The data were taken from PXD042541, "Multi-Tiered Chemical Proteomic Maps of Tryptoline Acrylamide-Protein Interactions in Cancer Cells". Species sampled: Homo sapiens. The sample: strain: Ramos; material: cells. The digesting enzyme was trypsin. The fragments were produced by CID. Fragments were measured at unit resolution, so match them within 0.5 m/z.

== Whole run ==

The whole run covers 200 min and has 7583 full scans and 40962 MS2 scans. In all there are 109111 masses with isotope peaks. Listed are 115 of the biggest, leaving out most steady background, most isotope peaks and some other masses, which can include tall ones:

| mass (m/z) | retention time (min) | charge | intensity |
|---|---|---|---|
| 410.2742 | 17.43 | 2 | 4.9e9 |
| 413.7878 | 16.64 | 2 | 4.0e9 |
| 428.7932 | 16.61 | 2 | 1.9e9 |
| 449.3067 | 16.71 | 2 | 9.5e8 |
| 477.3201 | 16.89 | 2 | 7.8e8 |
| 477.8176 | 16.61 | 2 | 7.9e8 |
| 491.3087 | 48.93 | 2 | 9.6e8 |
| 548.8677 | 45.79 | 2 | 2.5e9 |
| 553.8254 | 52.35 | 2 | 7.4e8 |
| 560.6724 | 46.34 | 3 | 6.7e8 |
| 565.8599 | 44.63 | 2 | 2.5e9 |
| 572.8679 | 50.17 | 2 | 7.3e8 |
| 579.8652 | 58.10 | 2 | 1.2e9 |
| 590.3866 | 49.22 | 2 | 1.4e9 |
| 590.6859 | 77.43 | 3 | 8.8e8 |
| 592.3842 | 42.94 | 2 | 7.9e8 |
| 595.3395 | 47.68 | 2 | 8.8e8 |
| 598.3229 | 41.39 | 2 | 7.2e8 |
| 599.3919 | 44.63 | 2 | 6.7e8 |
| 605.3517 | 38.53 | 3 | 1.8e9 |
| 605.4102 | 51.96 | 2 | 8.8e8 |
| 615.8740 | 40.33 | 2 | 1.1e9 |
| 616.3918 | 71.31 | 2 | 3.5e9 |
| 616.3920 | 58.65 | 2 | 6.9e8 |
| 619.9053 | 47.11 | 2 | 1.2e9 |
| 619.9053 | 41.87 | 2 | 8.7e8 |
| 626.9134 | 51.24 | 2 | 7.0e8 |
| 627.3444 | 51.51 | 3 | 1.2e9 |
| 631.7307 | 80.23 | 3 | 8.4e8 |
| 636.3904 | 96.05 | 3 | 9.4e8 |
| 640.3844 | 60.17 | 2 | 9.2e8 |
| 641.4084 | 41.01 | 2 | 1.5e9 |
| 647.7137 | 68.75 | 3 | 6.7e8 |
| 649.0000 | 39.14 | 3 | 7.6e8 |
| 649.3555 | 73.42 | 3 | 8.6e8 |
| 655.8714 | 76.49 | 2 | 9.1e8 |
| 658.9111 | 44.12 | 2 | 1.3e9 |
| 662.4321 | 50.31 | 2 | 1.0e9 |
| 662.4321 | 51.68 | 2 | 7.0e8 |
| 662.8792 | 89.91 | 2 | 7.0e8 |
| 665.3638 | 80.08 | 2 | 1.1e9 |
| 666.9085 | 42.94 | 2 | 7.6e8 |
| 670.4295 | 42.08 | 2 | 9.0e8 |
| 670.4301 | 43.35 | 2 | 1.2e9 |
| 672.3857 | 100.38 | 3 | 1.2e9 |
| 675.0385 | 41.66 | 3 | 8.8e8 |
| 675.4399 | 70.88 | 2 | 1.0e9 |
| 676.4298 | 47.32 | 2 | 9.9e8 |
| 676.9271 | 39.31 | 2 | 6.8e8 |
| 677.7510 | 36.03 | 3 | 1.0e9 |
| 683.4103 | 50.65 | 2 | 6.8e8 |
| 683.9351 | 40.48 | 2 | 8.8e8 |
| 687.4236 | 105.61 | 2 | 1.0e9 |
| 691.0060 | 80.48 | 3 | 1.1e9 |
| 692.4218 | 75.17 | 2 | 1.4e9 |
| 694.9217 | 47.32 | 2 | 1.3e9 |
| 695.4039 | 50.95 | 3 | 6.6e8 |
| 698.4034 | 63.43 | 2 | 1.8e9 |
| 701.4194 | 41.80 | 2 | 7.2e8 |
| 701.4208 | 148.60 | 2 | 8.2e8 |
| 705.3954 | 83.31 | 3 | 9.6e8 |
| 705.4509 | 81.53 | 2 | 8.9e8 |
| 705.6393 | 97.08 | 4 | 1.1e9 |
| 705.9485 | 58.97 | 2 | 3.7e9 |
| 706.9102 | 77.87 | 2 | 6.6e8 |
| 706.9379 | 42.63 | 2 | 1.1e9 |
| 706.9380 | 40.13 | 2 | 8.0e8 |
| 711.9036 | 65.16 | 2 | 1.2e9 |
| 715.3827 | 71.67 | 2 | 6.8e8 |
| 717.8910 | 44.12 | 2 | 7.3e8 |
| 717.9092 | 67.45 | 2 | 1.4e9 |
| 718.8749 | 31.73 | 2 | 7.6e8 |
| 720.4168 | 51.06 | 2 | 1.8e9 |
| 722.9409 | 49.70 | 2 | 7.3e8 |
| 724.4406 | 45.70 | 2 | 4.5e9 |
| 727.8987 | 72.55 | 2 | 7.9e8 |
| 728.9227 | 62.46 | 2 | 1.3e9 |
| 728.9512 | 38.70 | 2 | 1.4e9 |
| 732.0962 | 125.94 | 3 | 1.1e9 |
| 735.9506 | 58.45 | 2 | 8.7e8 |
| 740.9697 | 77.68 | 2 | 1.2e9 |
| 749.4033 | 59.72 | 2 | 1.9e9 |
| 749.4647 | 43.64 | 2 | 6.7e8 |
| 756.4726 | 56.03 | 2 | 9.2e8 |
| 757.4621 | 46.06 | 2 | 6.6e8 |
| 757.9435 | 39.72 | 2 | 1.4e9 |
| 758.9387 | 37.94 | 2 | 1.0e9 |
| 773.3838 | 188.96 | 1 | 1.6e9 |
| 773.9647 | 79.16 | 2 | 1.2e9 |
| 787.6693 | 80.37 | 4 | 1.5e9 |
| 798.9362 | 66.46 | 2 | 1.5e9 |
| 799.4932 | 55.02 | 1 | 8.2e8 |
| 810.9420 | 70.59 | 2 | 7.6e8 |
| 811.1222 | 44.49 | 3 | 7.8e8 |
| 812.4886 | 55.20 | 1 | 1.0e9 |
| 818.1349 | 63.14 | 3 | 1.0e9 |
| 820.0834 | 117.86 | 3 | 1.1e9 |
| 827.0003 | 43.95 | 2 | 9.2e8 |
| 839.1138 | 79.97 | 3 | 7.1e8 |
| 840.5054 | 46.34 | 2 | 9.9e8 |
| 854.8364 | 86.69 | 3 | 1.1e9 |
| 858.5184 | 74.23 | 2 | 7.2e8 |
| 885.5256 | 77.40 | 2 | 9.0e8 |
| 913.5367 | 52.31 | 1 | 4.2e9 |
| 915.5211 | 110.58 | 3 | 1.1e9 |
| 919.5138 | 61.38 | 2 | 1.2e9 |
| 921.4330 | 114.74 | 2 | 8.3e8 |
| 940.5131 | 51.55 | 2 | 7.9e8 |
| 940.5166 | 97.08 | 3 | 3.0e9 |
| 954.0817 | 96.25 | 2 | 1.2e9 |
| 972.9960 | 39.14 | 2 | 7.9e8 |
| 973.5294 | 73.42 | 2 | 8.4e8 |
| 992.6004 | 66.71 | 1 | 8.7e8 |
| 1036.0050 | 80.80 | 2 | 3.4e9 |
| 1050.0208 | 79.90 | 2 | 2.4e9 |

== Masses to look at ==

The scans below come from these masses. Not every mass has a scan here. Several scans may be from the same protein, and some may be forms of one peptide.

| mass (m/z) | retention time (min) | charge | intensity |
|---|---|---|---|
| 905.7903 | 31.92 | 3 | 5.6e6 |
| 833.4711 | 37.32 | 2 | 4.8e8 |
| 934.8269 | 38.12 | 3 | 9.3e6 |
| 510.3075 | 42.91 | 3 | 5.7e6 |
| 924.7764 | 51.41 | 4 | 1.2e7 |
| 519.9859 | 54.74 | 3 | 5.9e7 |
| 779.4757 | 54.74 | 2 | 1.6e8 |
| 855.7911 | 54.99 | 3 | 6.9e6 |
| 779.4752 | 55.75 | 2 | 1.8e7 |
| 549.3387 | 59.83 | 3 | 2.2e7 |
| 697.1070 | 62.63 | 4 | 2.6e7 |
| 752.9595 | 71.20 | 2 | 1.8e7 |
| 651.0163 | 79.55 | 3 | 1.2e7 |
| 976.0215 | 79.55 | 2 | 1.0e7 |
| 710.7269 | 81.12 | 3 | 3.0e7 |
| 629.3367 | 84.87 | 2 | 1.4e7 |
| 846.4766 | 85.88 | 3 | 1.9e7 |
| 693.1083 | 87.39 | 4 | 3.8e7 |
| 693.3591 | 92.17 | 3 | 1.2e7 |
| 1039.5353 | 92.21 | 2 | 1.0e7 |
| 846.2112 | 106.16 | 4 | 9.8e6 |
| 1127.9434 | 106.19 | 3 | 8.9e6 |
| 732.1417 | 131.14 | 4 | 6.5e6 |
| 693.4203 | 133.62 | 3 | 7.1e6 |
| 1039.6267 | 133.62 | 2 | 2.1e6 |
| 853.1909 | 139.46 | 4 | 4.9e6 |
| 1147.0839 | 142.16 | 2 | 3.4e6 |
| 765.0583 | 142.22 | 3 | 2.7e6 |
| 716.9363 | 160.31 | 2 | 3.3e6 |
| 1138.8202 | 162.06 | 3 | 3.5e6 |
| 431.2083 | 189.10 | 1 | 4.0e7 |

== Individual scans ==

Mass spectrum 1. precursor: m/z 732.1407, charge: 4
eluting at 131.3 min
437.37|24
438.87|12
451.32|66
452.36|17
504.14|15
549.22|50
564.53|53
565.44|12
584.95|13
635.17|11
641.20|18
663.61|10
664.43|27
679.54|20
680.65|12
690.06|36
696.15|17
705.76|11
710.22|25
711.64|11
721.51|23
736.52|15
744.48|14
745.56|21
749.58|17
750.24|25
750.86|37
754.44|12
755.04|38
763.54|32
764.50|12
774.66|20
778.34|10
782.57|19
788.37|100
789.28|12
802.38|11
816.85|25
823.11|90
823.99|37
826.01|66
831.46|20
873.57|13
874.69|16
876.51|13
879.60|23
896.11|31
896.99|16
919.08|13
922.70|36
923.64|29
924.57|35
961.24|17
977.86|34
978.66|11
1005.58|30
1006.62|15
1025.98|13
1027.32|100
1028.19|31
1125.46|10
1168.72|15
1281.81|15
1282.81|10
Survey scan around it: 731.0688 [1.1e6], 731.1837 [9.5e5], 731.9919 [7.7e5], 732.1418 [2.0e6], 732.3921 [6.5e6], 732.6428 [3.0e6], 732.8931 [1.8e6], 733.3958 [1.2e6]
Peak annotations: y1 (451.32), y2 (564.53), y3 (679.54), y4 (736.52), y5 (873.57), y5++ (437.37), y9++ (690.06), y10++ (754.44), y11++ (823.11), y12++ (879.60), y13++ (961.24), y14++ (1025.98), b3 (664.43), b4 (763.54), b5 (876.51), b6 (1005.58), b7 (1168.72), b8 (1281.81), b9++ (710.22), b10++ (774.66), b11++ (831.46), b12++ (896.11), b13++ (977.86), b14++ (1027.32), b17+++ (788.37), b18+++ (826.01), y11+++ or b2 (549.22), y10-H2O++ or b4-H2O (745.56), y1 iso1 (452.36), y2 iso1 (565.44), b4 iso1 (764.50), b6 iso1 (1006.62), b8 iso1 (1282.81)
Ranked matches:
1. [TMTpro]-MLDVLEYIHENEYVHGDIK[TMTpro] - 0.99
Source protein: Serine/threonine-protein kinase VRK2 (VRK2, Q86Y07)

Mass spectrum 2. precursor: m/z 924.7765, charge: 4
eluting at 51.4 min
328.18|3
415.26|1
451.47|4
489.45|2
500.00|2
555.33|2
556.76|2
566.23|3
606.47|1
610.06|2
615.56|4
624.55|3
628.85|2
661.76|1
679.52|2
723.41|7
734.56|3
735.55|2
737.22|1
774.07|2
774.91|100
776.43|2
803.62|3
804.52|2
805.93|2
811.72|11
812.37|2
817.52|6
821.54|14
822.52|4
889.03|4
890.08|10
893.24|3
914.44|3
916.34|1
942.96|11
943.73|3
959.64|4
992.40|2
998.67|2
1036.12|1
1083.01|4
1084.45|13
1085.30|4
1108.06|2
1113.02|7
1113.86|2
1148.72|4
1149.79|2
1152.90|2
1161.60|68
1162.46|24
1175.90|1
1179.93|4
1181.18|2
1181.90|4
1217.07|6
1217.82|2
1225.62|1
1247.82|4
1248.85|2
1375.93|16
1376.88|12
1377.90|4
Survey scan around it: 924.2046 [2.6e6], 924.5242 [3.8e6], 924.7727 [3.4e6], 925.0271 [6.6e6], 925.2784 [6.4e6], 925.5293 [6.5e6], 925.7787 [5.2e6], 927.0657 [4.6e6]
Peak annotations: y1 (451.47), y3++ (500.00), y9++ (942.96), y12++ (1084.45), y13++ (1113.02), y14++ (1161.60), y14+++ (774.91), b2 (489.45), b5 (734.56), b6 (821.54), b9 (1148.72), b10 (1247.82), b11 (1375.93), b4-H2O (615.56), b6-H2O (803.62), b5 iso1 (735.55), b6-H2O iso1 (804.52), b6 iso1 (822.52), b9 iso1 (1149.79), b10 iso1 (1248.85), b11 iso1 (1376.88)
Ranked matches:
1. [TMTpro]-ALSGTSPDDVQPGPSVGPPSK[TMTpro]DK[TMTpro]DK[TMTpro] - 0.99
Source protein: Nitric oxide synthase-interacting protein (NOSIP, Q9Y314)

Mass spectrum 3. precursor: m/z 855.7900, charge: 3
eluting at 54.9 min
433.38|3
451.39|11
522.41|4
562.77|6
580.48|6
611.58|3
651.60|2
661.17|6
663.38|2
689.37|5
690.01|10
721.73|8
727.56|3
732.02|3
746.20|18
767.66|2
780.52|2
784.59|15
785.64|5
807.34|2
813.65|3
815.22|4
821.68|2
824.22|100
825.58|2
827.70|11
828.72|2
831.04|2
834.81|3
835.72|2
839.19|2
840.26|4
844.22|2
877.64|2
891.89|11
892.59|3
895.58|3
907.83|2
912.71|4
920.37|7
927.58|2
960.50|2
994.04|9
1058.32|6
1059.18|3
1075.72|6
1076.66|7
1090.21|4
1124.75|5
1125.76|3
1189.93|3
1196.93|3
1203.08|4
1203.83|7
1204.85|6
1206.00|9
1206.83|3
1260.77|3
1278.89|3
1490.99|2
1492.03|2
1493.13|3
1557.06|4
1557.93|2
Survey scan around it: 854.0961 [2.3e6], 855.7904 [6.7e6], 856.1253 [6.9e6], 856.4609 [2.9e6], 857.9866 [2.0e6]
Peak annotations: y1 (451.39), y2 (580.48), y3 (727.56), y4 (784.59), y5 (912.71), y6 (1075.72), y10++ (721.73), b5 (821.68), b8 (1124.75), b9++ (611.58), b10++ (661.17), b11++ (689.37), b12 (1490.99), b12++ (746.20), b13++ (827.70), b14++ (891.89), b17++ (1058.32), y5-NH3 (895.58), y4 iso1 (785.64), b8 iso1 (1125.76), b12 iso1 (1492.03)
Ranked matches:
1. [TMTpro]-RSDSASSEPVGIYQGFEK[TMTpro] - 0.99
Source protein: Protein kinase C delta type (PRKCD, Q05655)

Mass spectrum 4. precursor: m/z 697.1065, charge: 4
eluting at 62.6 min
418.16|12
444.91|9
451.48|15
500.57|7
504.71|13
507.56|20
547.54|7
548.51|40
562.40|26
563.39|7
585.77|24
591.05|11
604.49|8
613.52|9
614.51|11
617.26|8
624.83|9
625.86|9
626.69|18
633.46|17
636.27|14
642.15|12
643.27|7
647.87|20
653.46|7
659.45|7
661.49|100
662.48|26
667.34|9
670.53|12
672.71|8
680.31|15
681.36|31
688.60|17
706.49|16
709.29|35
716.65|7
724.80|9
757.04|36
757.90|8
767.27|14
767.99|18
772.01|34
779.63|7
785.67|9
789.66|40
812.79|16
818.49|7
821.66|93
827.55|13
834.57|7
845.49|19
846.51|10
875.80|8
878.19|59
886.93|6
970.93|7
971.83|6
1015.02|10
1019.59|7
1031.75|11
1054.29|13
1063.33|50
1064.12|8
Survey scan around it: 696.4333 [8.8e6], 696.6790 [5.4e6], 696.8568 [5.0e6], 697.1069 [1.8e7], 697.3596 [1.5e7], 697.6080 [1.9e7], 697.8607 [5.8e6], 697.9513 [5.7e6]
Peak annotations: y1 (451.48), y2 (614.51), y4++ (444.91), y6++ (591.05), y9++ (757.04), y10++ (821.66), y11++ (878.19), y12++ (970.93), y14++ (1063.33), y14+++ (709.29), b2 (562.40), b3 (661.49), b5 (845.49), b6 (1031.75), b10++ (767.99), b5-H2O (827.55), a3 (633.46), b2 iso1 (563.39), b3 iso1 (662.48), b5 iso1 (846.51)
Ranked matches:
1. [TMTpro]-QEVPSWLENM[Oxidation]AYEHHYK[TMTpro] - 0.99
Source protein: ATP-dependent RNA helicase DDX3X (DDX3X, O00571) (or a close relative)

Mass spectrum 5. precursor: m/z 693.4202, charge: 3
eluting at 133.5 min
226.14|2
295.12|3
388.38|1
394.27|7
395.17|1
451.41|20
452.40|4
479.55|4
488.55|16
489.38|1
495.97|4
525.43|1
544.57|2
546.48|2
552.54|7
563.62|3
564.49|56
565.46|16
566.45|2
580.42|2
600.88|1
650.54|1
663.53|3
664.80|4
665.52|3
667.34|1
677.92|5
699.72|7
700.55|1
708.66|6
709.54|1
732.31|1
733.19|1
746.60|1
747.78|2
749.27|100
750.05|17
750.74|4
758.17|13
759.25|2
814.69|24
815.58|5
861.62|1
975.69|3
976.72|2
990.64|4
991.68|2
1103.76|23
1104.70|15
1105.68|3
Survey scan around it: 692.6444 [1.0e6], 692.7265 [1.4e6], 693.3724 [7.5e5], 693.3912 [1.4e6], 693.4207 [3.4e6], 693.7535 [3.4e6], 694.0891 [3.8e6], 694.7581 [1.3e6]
Peak annotations: y1 (451.41), y2 (564.49), y3 (663.53), y6 (975.69), y6++ (488.55), b4 (746.60), b6 (990.64), b6++ (495.97), b7 (1103.76), b7++ (552.54), b10++ (708.66), b11++ (758.17), b12++ (814.69), y6-H2O++ (479.55), b11-H2O++ (749.27), y1 iso1 (452.40), y2 iso1 (565.46), y6 iso1 (976.72), b6 iso1 (991.68), b7 iso1 (1104.70)
Ranked matches:
1. [TMTpro]-TNLLDELPQSVLK[TMTpro] - 0.99
Source protein: Serine/threonine-protein kinase VRK2 (VRK2, Q86Y07)

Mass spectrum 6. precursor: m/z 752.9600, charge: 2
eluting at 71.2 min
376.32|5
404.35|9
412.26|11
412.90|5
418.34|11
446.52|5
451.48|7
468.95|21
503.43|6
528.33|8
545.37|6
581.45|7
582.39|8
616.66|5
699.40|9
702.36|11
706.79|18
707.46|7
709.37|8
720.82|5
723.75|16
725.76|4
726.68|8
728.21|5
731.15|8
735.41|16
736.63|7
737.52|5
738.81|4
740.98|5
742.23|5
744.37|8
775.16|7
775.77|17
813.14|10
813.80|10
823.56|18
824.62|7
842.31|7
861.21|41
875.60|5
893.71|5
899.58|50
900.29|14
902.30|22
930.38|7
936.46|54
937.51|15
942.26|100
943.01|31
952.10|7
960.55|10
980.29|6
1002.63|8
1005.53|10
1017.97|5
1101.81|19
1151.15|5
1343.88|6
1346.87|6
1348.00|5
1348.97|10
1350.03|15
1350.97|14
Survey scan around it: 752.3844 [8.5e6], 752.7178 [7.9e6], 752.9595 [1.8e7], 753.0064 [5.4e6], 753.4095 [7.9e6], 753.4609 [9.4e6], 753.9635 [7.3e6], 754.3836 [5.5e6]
Peak annotations: y5 (545.37), y9 (1002.63), y10 (1101.81), b1 (404.35), b2 (503.43), b6 (960.55), y5-NH3 (528.33), b4-H2O (726.68), a1 (376.32)
Ranked matches:
1. [TMTpro]-VVLQSEVASLR - 0.95
Source protein: Signal-induced proliferation-associated 1-like protein 3 (SIPA1L3, O60292)

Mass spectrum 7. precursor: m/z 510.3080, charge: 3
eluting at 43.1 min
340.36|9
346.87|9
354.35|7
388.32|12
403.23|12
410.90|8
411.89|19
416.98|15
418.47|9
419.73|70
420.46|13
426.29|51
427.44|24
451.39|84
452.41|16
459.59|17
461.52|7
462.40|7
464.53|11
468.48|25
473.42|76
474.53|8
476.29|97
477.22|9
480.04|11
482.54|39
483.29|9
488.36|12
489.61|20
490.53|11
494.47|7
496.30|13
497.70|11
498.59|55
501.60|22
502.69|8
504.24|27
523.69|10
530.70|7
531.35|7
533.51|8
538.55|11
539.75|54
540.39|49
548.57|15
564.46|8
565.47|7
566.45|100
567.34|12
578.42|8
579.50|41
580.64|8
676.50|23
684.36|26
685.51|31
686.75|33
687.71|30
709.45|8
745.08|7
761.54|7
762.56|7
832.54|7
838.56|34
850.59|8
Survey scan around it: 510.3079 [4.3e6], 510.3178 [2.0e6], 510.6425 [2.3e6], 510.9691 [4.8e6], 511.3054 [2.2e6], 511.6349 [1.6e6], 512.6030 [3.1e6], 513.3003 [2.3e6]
Peak annotations: y1 (451.39), y2 (566.45), y7++ (533.51), b6 (676.50), b8 (850.59), b9++ (482.54), b10++ (539.75), b8-H2O (832.54), y1 iso1 (452.41), y2 iso1 (567.34)
Ranked matches:
1. VHNLLVSSLDK[TMTpro] - 0.60
Source protein: HEAT repeat-containing protein 5B (HEATR5B, Q9P2D3), if the peptide is right

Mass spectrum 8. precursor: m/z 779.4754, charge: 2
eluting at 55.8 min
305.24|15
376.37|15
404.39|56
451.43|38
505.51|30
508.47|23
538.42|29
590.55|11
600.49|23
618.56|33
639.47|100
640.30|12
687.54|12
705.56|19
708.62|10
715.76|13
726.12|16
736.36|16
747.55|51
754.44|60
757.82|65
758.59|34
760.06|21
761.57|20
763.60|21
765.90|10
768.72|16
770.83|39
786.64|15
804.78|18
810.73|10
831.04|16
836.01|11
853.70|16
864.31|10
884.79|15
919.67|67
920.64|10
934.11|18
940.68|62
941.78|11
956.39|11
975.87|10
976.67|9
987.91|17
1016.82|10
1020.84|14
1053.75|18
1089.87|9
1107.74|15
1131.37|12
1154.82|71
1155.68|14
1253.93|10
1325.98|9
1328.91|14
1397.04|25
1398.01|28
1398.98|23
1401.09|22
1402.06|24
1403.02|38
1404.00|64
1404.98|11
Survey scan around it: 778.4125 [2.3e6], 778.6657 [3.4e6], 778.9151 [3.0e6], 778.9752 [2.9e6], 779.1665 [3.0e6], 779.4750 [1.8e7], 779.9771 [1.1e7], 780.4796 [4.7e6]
Peak annotations: y1 (451.43), y2 (538.42), y3 (639.47), y4 (754.44), y5 (853.70), y6 (940.68), y7 (1053.75), y8 (1154.82), b1 (404.39), b2 (505.51), b3 (618.56), b4 (705.56), b6 (919.67), b7 (1020.84), b8 (1107.74), b3-H2O (600.49), b4-H2O (687.54), b5-H2O (786.64), a1 (376.37), a3 (590.55), prec-H2O++ (770.83), y3 iso1 (640.30), b6 iso1 (920.64), y6 iso1 (941.78), y8 iso1 (1155.68)
Ranked matches:
1. [TMTpro]-VTISVDTSK[TMTpro] - 0.99
Source protein: Immunoglobulin heavy variable 4-31 (IGHV4-31, P0DP07) (or a close relative)

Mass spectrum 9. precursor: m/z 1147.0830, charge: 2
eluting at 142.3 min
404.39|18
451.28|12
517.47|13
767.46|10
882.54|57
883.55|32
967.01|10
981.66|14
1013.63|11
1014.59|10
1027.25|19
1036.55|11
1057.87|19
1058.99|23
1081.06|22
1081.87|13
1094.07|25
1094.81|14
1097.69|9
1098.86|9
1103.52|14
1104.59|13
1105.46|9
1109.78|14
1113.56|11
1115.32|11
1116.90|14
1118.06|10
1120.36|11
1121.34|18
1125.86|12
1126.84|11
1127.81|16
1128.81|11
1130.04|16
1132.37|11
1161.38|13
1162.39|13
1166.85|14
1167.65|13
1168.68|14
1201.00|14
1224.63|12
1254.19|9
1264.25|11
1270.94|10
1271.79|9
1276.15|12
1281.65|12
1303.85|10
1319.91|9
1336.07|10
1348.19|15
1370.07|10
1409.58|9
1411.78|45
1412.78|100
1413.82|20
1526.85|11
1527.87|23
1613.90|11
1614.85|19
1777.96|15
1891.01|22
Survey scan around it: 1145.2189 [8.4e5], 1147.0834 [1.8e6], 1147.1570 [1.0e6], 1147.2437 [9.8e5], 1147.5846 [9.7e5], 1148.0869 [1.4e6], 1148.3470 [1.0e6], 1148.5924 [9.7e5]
Peak annotations: y7 (981.66), y11 (1411.78), y12 (1526.85), y13 (1613.90), b1 (404.39), b2 (517.47), b4 (767.46), b5 (882.54), b6 (1013.63), b7-NH3 (1109.78), b5 iso1 (883.55)
Ranked matches:
1. [TMTpro]-VLYSN[Deamidated]MLGEENTYLWR - 0.99
Source protein: Solute carrier family 25 member 3 (SLC25A3, Q00325)

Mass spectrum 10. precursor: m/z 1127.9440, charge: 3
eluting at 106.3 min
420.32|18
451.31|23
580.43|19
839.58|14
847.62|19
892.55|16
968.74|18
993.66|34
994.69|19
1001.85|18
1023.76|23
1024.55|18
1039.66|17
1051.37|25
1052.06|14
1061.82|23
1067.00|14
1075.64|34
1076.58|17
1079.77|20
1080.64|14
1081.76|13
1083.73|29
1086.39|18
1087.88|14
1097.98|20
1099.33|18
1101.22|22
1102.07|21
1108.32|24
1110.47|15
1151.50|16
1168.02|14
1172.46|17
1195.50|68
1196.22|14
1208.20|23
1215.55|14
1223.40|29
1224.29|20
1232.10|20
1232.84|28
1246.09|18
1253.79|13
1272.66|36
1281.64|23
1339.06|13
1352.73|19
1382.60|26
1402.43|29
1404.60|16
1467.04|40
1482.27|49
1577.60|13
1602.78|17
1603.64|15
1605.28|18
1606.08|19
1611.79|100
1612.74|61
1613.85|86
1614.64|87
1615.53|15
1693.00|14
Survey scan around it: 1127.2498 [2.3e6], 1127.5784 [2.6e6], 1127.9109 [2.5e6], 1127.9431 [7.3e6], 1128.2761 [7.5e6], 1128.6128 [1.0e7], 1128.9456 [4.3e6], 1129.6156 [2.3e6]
Peak annotations: y1 (451.31), y2 (580.43), y4 (839.58), y5 (968.74), y8 (1281.64), y13 (1693.00), y17++ (1067.00), y19++ (1195.50), y20++ (1246.09), y25++ (1482.27), b1 (420.32), b6 (892.55), b7 (993.66), b17++ (1001.85), b18++ (1051.37), b20++ (1151.50), b22++ (1272.66), b7 iso1 (994.69)
Ranked matches:
1. [TMTpro]-DSLSNATPC[Carbamidomethyl]AVLRPSGAVVTLEC[Carbamidomethyl]VEK[TMTpro] - 0.90
Source protein: Nitric oxide synthase-interacting protein (NOSIP, Q9Y314)

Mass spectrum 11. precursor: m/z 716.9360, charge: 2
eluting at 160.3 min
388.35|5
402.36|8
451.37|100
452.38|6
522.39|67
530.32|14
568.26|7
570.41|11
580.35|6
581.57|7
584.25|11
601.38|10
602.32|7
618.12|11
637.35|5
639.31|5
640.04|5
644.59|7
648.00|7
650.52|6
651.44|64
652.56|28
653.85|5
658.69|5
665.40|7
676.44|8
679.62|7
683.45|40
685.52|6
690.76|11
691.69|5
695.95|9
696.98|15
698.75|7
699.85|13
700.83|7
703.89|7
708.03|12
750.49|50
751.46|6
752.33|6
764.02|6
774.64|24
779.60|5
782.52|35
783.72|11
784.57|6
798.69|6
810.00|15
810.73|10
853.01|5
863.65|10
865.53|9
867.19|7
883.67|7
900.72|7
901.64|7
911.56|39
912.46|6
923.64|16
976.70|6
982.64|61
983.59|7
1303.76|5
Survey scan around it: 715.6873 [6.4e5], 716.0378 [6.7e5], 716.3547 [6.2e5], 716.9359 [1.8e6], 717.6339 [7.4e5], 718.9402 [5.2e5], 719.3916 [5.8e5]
Peak annotations: y1 (451.37), y2 (522.39), y3 (651.44), y4 (750.49), y5 (863.65), y6 (976.70), b5 (570.41), b6 (683.45), b7 (782.52), b8 (911.56), b9 (982.64), b6-H2O (665.40), prec-H2O++ (708.03), y1 iso1 (452.38), y3 iso1 (652.56), y4 iso1 (751.46), b7 iso1 (783.72), b8 iso1 (912.46), b9 iso1 (983.59)
Ranked matches:
1. DLLDLLVEAK[TMTpro] - 0.99
Source protein: ATP-dependent RNA helicase DDX3X (DDX3X, O00571) (or a close relative)

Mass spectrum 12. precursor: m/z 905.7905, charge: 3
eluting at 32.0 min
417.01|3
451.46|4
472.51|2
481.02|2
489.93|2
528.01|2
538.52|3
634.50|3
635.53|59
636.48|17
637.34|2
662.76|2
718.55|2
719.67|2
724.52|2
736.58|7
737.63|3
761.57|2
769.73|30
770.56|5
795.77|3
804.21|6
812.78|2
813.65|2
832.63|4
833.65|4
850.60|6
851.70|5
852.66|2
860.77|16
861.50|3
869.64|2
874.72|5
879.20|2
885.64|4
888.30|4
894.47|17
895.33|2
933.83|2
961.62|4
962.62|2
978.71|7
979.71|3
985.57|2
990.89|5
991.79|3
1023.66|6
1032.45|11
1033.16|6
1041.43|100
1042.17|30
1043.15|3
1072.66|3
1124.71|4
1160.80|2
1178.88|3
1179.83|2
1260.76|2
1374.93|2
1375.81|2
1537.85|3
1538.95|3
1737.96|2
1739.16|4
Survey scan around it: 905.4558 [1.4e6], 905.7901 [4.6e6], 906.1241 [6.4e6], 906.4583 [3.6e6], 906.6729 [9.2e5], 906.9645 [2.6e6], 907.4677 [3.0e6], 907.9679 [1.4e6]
Peak annotations: y1 (451.46), y2 (538.52), y3 (635.53), y4 (736.58), y5 (850.60), y6 (978.71), y8 (1178.88), b4 (724.52), b7 (985.57), b8 (1072.66), b10 (1260.76), b12 (1537.85), b12++ (769.73), b14 (1737.96), b17++ (1041.43), y4-H2O (718.55), y5-H2O (832.63), y6-NH3 (961.62), y8-H2O (1160.80), y11-H2O (1538.95), b14-H2O++ (860.77), b17-H2O++ or b17-NH3++ (1032.45), y3 iso1 (636.48), y4 iso1 (737.63), y6-NH3 iso1 (962.62), y6 iso1 (979.71), y8 iso1 (1179.83)
Ranked matches:
1. [TMTpro]-ASC[Carbamidomethyl]TSSSSSTNYSIQNTPSK[TMTpro] - 0.99
Source protein: Granule associated Rac and RHOG effector protein 1 (GARRE1, O15063)

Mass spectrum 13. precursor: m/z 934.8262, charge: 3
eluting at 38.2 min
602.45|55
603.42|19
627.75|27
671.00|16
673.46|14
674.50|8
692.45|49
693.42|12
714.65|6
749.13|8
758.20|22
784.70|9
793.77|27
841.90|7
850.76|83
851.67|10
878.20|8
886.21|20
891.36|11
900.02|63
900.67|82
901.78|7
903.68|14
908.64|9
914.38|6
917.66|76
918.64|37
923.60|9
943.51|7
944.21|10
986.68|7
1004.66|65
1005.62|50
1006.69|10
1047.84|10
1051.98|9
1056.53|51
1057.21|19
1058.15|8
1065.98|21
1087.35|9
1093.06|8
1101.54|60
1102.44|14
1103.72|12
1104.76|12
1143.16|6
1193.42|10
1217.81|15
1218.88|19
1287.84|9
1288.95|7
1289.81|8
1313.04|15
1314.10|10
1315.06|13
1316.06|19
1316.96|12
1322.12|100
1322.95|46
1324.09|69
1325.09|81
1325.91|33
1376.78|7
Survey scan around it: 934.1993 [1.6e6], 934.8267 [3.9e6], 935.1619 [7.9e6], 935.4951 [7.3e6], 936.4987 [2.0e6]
Peak annotations: y6 (602.45), y7 (673.46), y9 (917.66), y10 (1004.66), y11 (1103.72), y12 (1217.81), y18++ (1056.53), b4 (692.45), b6++ (627.75), b7++ (671.00), b8++ (714.65), b9++ (758.20), b10++ (793.77), b11++ (850.76), b12++ (900.02), b13++ (943.51), b15++ (1065.98), b16++ (1101.54), b21++ (1315.06), y10-H2O (986.68), b19-H2O++ (1218.88), y6 iso1 (603.42), b4 iso1 (693.42), y9 iso1 (918.64), y10 iso1 (1005.62)
Ranked matches:
1. [TMTpro]-NTGDK[TMTpro]ESSSANVSPFAPGVSSR - 0.99
Source protein: HEAT repeat-containing protein 5B (HEATR5B, Q9P2D3)

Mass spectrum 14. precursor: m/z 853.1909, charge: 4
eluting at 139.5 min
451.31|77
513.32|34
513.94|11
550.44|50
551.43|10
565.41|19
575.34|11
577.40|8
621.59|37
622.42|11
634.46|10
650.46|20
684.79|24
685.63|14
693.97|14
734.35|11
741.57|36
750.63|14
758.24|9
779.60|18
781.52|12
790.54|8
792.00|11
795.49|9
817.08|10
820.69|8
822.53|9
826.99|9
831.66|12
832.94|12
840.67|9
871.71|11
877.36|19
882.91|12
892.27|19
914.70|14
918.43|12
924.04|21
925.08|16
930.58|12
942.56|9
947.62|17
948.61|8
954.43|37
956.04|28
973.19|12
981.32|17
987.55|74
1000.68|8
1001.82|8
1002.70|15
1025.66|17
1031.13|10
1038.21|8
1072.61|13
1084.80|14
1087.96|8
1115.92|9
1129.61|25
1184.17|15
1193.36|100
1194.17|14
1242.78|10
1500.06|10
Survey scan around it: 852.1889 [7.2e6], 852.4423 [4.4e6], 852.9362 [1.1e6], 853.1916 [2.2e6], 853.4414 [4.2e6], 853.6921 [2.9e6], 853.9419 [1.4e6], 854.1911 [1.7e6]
Peak annotations: y1 (451.31), y2 (550.44), y3 (621.59), y4 (781.52), y6 (1025.66), y6++ (513.32), y7++ (577.40), y8++ (634.46), y11++ (792.00), y13++ (892.27), y14++ (956.04), y17++ (1084.80), b6 (1000.68), b7 (1129.61), b8 (1242.78), b14++ (914.70), b19++ (1193.36), b19-H2O++ (1184.17), b4 or b11++ (750.63), y2 iso1 (551.43), y3 iso1 (622.42)
Ranked matches:
1. [TMTpro]-IAFNSYELGSLQAEDEANQPFC[Carbamidomethyl]AVK[TMTpro] - 0.99
Source protein: Protein kinase C delta type (PRKCD, Q05655)

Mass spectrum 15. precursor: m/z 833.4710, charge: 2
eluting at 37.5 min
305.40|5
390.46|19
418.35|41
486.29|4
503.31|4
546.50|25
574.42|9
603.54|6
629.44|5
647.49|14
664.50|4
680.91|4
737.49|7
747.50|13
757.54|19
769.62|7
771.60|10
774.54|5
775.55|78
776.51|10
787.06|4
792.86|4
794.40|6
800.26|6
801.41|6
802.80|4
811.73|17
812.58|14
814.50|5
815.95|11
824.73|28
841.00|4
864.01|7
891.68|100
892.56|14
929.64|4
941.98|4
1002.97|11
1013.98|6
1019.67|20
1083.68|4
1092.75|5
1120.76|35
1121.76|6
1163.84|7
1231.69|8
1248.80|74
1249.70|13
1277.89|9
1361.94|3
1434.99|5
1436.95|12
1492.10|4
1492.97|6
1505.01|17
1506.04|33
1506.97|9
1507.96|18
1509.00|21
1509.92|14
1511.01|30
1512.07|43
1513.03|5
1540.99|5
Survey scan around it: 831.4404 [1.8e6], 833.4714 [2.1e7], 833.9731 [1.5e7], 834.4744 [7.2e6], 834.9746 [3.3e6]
Peak annotations: y4 (503.31), y5 (574.42), y6 (737.49), y7 (794.40), y8 (891.68), y9 (1019.67), y10 (1120.76), y11 (1248.80), b1 (418.35), b2 (546.50), b3 (647.49), b4 (775.55), b6 (929.64), b7 (1092.75), b8 (1163.84), b9 (1277.89), y11-NH3 (1231.69), b3-H2O (629.44), b4-H2O (757.54), b10-NH3 (1361.94), a1 (390.46), a4 (747.50), prec-H2O++ (824.73), y8 iso1 (892.56), y10 iso1 (1121.76), y11 iso1 (1249.70)
Ranked matches:
1. [TMTpro]-IQTQPGYANTLR - 0.99
Source protein: Solute carrier family 25 member 3 (SLC25A3, Q00325)

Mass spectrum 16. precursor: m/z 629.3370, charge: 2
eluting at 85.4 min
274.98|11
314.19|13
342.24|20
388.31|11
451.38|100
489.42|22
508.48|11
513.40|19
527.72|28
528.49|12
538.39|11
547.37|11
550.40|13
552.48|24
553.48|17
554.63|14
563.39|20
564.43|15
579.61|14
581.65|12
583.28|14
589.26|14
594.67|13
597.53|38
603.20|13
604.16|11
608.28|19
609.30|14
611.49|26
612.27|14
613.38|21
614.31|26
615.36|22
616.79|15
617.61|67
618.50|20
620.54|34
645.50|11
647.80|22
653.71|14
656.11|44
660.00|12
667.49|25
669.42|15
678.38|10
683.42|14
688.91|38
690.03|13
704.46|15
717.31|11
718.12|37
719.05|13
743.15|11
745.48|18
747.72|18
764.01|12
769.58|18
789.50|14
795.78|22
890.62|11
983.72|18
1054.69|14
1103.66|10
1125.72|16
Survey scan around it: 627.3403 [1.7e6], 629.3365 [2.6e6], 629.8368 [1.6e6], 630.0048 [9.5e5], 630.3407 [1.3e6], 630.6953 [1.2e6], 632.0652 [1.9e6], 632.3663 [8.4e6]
Peak annotations: none made
Ranked matches: unidentified

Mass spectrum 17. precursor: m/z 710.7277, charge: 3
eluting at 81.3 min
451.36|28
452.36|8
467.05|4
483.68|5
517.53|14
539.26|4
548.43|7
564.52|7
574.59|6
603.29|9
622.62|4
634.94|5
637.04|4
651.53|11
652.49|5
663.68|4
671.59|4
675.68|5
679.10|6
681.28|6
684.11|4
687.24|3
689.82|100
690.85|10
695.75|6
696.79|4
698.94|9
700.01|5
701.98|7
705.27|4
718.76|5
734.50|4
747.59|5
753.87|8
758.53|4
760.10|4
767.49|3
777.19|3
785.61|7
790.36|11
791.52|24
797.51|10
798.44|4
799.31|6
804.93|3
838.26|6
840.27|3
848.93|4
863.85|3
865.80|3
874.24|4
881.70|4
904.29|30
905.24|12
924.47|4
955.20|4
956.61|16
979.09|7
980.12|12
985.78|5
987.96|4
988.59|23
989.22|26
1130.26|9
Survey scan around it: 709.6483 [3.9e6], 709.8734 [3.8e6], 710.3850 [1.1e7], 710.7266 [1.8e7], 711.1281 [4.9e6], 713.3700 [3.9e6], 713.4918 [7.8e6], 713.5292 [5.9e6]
Peak annotations: none made
Ranked matches: no confident match

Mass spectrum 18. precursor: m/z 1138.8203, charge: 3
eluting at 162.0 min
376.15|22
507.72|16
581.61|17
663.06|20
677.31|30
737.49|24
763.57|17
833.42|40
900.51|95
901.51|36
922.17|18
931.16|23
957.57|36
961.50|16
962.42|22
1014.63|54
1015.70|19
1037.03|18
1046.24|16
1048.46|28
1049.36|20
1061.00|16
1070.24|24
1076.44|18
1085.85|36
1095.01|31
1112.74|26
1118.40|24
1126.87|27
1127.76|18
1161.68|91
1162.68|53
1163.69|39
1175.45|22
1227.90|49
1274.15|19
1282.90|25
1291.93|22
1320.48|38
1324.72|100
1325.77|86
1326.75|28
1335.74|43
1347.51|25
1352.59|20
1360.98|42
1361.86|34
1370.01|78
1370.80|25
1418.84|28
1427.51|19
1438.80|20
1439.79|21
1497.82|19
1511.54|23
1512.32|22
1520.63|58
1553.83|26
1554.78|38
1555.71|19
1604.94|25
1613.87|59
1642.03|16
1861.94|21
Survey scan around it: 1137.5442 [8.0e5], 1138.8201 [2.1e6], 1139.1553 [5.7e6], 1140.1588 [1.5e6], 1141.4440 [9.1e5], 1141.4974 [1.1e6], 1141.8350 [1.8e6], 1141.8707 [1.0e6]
Peak annotations: y3 (376.15), y5 (677.31), y7 (833.42), y8 (961.50), y9 (1048.46), y14 (1554.78), b6 (737.49), b7 (900.51), b8 (957.57), b9 (1014.63), b10 (1161.68), b10++ (581.61), b11 (1324.72), b11++ (663.06), b12 (1438.80), b13++ (763.57), b16++ (931.16), b20++ (1126.87), b22++ (1227.90), b23++ (1291.93), b24++ (1320.48), b25++ (1370.01), b26++ (1427.51), b27++ (1520.63), b29++ (1642.03), b16-H2O++ (922.17), b23-H2O++ (1282.90), y13 or a13 (1497.82), b7 iso1 (901.51), b9 iso1 (1015.70), y9 iso1 (1049.36), b10 iso1 (1162.68), b11 iso1 (1325.77), b12 iso1 (1439.79), y14 iso1 (1555.71)
Ranked matches:
1. [TMTpro]-GFGGGGYGGFYNSDGYGGNYN[Deamidated]SQGVDWWGN - 0.40
2. [TMTpro]-GFGGGGYGGFYNSDGYGGN[Deamidated]YNSQGVDWWGN - 0.35
3. [TMTpro]-GFGGGGYGGFYNSDGYGGNYNSQ[Deamidated]GVDWWGN - 0.10
4. [TMTpro]-GFGGGGYGGFYN[Deamidated]SDGYGGNYNSQGVDWWGN - 0.05
Source protein: ATP-dependent RNA helicase DDX3X (DDX3X, O00571) (or a close relative)

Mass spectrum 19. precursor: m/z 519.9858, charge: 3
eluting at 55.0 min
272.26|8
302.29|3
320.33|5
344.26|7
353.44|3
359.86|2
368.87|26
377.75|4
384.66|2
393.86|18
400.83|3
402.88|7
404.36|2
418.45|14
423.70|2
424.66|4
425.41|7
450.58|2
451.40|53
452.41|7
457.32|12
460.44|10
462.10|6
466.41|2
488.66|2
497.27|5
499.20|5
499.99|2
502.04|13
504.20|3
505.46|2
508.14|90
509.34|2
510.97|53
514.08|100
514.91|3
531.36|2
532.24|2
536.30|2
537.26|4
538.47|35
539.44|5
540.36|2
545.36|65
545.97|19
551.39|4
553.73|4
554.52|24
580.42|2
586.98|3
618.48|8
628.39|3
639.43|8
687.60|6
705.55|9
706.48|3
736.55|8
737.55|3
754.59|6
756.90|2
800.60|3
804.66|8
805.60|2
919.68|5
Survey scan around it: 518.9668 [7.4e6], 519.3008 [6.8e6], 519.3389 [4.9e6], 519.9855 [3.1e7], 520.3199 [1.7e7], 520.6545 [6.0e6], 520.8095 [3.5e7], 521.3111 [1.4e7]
Same neutral mass as scan 8, at another charge. Shared peaks include scan 8's b2, b3, b4, b6, y1, y2, y3 and y4.
Peak annotations: y1 (451.40), y2 (538.47), y3 (639.43), y4 (754.59), b1 (404.36), b2 (505.46), b3 (618.48), b4 (705.55), b5 (804.66), b5++ (402.88), b6 (919.68), b6++ (460.44), b7++ (510.97), b8++ (554.52), y4-H2O (736.55), y4-H2O++ (368.87), y5-H2O++ (418.45), b5-H2O++ (393.86), b7-H2O++ (502.04), b8-H2O++ (545.36), prec-H2O+++ (514.08), y1 iso1 (452.41), y2 iso1 (539.44), b4 iso1 (706.48), y4-H2O iso1 (737.55), b5 iso1 (805.60)
Ranked matches:
1. [TMTpro]-VTISVDTSK[TMTpro] - 0.99
Source protein: Immunoglobulin heavy variable 4-31 (IGHV4-31, P0DP07) (or a close relative)

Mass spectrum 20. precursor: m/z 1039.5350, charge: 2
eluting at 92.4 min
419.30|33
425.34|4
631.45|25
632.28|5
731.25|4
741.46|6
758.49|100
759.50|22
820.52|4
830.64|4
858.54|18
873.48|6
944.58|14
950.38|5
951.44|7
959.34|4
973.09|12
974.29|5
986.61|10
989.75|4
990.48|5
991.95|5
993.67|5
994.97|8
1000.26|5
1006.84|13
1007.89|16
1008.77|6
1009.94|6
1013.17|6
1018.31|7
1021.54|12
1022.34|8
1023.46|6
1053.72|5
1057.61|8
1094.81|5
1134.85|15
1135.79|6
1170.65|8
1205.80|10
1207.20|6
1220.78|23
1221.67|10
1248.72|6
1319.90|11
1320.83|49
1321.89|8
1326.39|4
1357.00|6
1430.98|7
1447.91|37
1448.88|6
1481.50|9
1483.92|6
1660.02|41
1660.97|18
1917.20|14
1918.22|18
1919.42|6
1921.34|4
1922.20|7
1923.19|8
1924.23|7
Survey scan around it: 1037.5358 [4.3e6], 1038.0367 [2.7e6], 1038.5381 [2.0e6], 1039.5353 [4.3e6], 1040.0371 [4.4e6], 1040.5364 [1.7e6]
Peak annotations: y3 (425.34), y6 (758.49), y7 (873.48), y8 (944.58), y9 (1057.61), y10 (1220.78), y11 (1319.90), y12 (1447.91), y14 (1660.02), b1 (419.30), b3 (631.45), b5 (858.54), b6 (1021.54), b7 (1134.85), b8 (1205.80), b9 (1320.83), b10 (1483.92), y12-NH3 (1430.98), a6 (993.67), b3 iso1 (632.28), b6 iso1 (1022.34), b7 iso1 (1135.79), y10 iso1 (1221.67), b9 iso1 (1321.89), y12 iso1 (1448.88), y14 iso1 (1660.97)
Ranked matches:
1. [TMTpro]-NPDQVYLADYGLSYR - 0.99
Source protein: Serine/threonine-protein kinase VRK2 (VRK2, Q86Y07)

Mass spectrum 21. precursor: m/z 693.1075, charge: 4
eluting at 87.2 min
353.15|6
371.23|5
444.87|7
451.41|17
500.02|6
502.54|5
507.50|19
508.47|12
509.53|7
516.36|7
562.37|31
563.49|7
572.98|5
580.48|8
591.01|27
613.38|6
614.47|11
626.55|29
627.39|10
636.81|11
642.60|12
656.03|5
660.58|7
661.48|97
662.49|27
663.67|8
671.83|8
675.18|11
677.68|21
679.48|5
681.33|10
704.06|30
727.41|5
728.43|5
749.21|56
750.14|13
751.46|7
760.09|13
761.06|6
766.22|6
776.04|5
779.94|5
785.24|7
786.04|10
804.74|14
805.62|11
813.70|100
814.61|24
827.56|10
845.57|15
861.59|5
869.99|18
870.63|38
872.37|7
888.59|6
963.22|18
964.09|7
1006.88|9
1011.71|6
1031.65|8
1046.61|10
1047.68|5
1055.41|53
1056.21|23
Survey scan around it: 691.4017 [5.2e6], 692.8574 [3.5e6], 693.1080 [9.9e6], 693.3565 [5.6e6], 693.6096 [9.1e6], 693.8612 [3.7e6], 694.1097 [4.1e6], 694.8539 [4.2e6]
Against scan 4, this peptide measures about 16.00 Da lighter. The peaks in common include that scan's b2, b3, b5, b6, y1, y2, y4++ and y6++. Shifted by that mass, divided by the ion's charge: scan 4's b10++ to 760.09, y9++ to 749.21, y10++ to 813.70, y11++ to 869.99, y12++ to 963.22.
Peak annotations: y1 (451.41), y2 (614.47), y4 (888.59), y4++ (444.87), y6++ (591.01), y7++ (626.55), y9++ (749.21), y10++ (813.70), y11++ (869.99), y12++ (963.22), y12+++ (642.60), y13++ (1006.88), y14++ (1055.41), y14+++ (704.06), b2 (562.37), b3 (661.48), b5 (845.57), b6 (1031.65), b10++ (760.09), b5-H2O (827.56), b2 iso1 (563.49), b3 iso1 (662.49)
Ranked matches:
1. [TMTpro]-QEVPSWLENMAYEHHYK[TMTpro] - 0.99
Source protein: ATP-dependent RNA helicase DDX3X (DDX3X, O00571) (or a close relative)

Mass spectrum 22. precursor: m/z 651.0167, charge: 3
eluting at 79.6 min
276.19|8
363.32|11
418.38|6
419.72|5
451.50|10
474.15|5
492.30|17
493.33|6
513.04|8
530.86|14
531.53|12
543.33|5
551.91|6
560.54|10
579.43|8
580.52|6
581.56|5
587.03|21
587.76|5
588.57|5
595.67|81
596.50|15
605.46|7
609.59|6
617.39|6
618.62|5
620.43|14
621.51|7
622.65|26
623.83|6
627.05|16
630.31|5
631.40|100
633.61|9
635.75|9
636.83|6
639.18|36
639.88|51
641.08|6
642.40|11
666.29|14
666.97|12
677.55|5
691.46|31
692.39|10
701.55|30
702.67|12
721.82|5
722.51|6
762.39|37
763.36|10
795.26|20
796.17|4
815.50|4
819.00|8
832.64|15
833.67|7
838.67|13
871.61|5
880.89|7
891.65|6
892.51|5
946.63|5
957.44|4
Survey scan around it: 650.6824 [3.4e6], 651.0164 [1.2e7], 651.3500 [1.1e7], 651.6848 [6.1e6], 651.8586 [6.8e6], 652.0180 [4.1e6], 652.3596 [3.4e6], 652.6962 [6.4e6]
Peak annotations: y2 (276.19), y3 (363.32), y4 (492.30), y5 (620.43), y6 (691.46), y7 (762.39), y8 (891.65), b1 (418.38), b2 (531.53), b3 (588.57), b4 (701.55), b5 (832.64), b6 (946.63), b7++ (530.86), b8++ (595.67), b12++ (795.26), b13++ (838.67), a3 or y10++ (560.54), y4 iso1 (493.33), y5 iso1 (621.51), y6 iso1 (692.39), b4 iso1 (702.67), y7 iso1 (763.36), b5 iso1 (833.67)
Ranked matches:
1. [TMTpro]-LIGLMNNEAAQESTR - 0.99
Source protein: Serine/threonine-protein kinase VRK2 (VRK2, Q86Y07)

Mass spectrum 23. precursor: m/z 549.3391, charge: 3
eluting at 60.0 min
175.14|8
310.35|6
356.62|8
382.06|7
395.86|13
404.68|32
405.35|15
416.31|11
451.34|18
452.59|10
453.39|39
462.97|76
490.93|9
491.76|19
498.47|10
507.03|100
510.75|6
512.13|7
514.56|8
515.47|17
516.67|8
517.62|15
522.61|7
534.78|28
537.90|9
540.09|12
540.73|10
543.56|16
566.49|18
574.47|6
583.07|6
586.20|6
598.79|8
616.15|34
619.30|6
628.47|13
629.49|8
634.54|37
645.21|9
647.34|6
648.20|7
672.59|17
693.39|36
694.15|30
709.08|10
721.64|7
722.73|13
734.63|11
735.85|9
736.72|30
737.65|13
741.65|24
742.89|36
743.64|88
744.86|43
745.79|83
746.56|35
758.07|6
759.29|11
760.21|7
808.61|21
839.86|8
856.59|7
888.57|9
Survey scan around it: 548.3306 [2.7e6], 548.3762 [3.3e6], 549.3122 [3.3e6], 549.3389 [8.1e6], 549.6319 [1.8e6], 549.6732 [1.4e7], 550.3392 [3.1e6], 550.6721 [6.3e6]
Peak annotations: y1 (175.14), y3 (416.31), y4 (515.47), y5 (628.47), y6 (741.65), y7 (856.59), y8++ (507.03), b3 (634.54), b4++ (395.86), b5++ (453.39), b7++ (566.49), b8++ (616.15), b9++ (672.59), b10++ (736.72), prec-H2O+++ (543.56), y4 iso1 (516.67)
Ranked matches:
1. [TMTpro]-LTDRDIIVLQR - 0.99
Source protein: Nitric oxide synthase-interacting protein (NOSIP, Q9Y314)

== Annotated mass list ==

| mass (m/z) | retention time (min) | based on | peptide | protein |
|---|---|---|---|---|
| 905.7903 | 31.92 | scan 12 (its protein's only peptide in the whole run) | [TMTpro]-ASC[Carbamidomethyl]TSSSSSTNYSIQNTPSK[TMTpro] | GARRE1 (rests on one peptide) |
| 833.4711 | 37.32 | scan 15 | [TMTpro]-IQTQPGYANTLR | SLC25A3 |
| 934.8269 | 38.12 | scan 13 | [TMTpro]-NTGDK[TMTpro]ESSSANVSPFAPGVSSR | HEATR5B |
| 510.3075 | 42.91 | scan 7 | VHNLLVSSLDK[TMTpro] (uncertain) | HEATR5B, if the peptide is right |
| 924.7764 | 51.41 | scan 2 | [TMTpro]-ALSGTSPDDVQPGPSVGPPSK[TMTpro]DK[TMTpro]DK[TMTpro] | NOSIP |
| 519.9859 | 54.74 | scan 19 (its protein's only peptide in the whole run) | [TMTpro]-VTISVDTSK[TMTpro] | IGHV4-31 (or a close relative) (rests on one peptide) |
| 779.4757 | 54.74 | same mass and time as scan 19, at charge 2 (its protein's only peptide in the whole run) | [TMTpro]-VTISVDTSK[TMTpro] | IGHV4-31 (or a close relative) (rests on one peptide) |
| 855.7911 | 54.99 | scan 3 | [TMTpro]-RSDSASSEPVGIYQGFEK[TMTpro] | PRKCD |
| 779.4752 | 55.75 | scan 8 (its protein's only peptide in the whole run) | [TMTpro]-VTISVDTSK[TMTpro] | IGHV4-31 (or a close relative) (rests on one peptide) |
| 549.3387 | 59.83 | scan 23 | [TMTpro]-LTDRDIIVLQR | NOSIP |
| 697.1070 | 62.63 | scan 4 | [TMTpro]-QEVPSWLENM[Oxidation]AYEHHYK[TMTpro] | DDX3X (or a close relative) |
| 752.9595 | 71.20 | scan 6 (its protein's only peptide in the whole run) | [TMTpro]-VVLQSEVASLR | SIPA1L3 (rests on one peptide) |
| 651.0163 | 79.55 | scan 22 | [TMTpro]-LIGLMNNEAAQESTR | VRK2 |
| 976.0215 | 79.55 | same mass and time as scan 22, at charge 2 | [TMTpro]-LIGLMNNEAAQESTR | VRK2 |
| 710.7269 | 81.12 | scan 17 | unknown | - |
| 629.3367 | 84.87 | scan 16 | unknown | - |
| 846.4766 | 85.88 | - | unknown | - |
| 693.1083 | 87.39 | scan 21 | [TMTpro]-QEVPSWLENMAYEHHYK[TMTpro] | DDX3X (or a close relative) |
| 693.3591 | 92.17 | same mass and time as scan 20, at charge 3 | [TMTpro]-NPDQVYLADYGLSYR | VRK2 |
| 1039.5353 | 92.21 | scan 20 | [TMTpro]-NPDQVYLADYGLSYR | VRK2 |
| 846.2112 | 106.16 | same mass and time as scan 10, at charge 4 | [TMTpro]-DSLSNATPC[Carbamidomethyl]AVLRPSGAVVTLEC[Carbamidomethyl]VEK[TMTpro] | NOSIP |
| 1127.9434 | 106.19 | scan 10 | [TMTpro]-DSLSNATPC[Carbamidomethyl]AVLRPSGAVVTLEC[Carbamidomethyl]VEK[TMTpro] | NOSIP |
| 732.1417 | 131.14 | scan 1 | [TMTpro]-MLDVLEYIHENEYVHGDIK[TMTpro] | VRK2 |
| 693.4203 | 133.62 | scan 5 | [TMTpro]-TNLLDELPQSVLK[TMTpro] | VRK2 |
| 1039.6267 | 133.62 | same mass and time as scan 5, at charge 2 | [TMTpro]-TNLLDELPQSVLK[TMTpro] | VRK2 |
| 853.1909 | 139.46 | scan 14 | [TMTpro]-IAFNSYELGSLQAEDEANQPFC[Carbamidomethyl]AVK[TMTpro] | PRKCD |
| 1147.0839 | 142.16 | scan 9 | [TMTpro]-VLYSN[Deamidated]MLGEENTYLWR | SLC25A3 |
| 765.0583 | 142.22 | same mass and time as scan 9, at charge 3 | [TMTpro]-VLYSN[Deamidated]MLGEENTYLWR | SLC25A3 |
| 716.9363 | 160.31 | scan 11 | DLLDLLVEAK[TMTpro] | DDX3X (or a close relative) |
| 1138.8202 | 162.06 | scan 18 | [TMTpro]-GFGGGGYGGFYNSDGYGGNYN[Deamidated]SQGVDWWGN (site uncertain) | DDX3X (or a close relative) |
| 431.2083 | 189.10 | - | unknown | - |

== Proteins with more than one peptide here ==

- Scans 1, 5, 20 and 22: 4 peptides of Serine/threonine-protein kinase VRK2 (VRK2, Q86Y07). These scans cover residues 150-168, 178-192, 265-277 and 384-398 of its 508 residues.
- Scans 2, 10 and 23: 3 peptides of Nitric oxide synthase-interacting protein (NOSIP, Q9Y314). These scans cover residues 133-157, 228-253 and 268-278 of its 301 residues.
- Scans 3 and 14: 2 peptides of Protein kinase C delta type (PRKCD, Q05655). These scans cover residues 7-31 and 301-318 of its 676 residues.
- Scans 4, 11, 18 and 21: 3 peptides of ATP-dependent RNA helicase DDX3X (DDX3X, O00571). These scans cover residues 555-581 and 633-662 of its 662 residues. Each could also come from a close relative.
- Scans 9 and 15: 2 peptides of Solute carrier family 25 member 3 (SLC25A3, Q00325). These scans cover residues 146-161 and 190-201 of its 362 residues.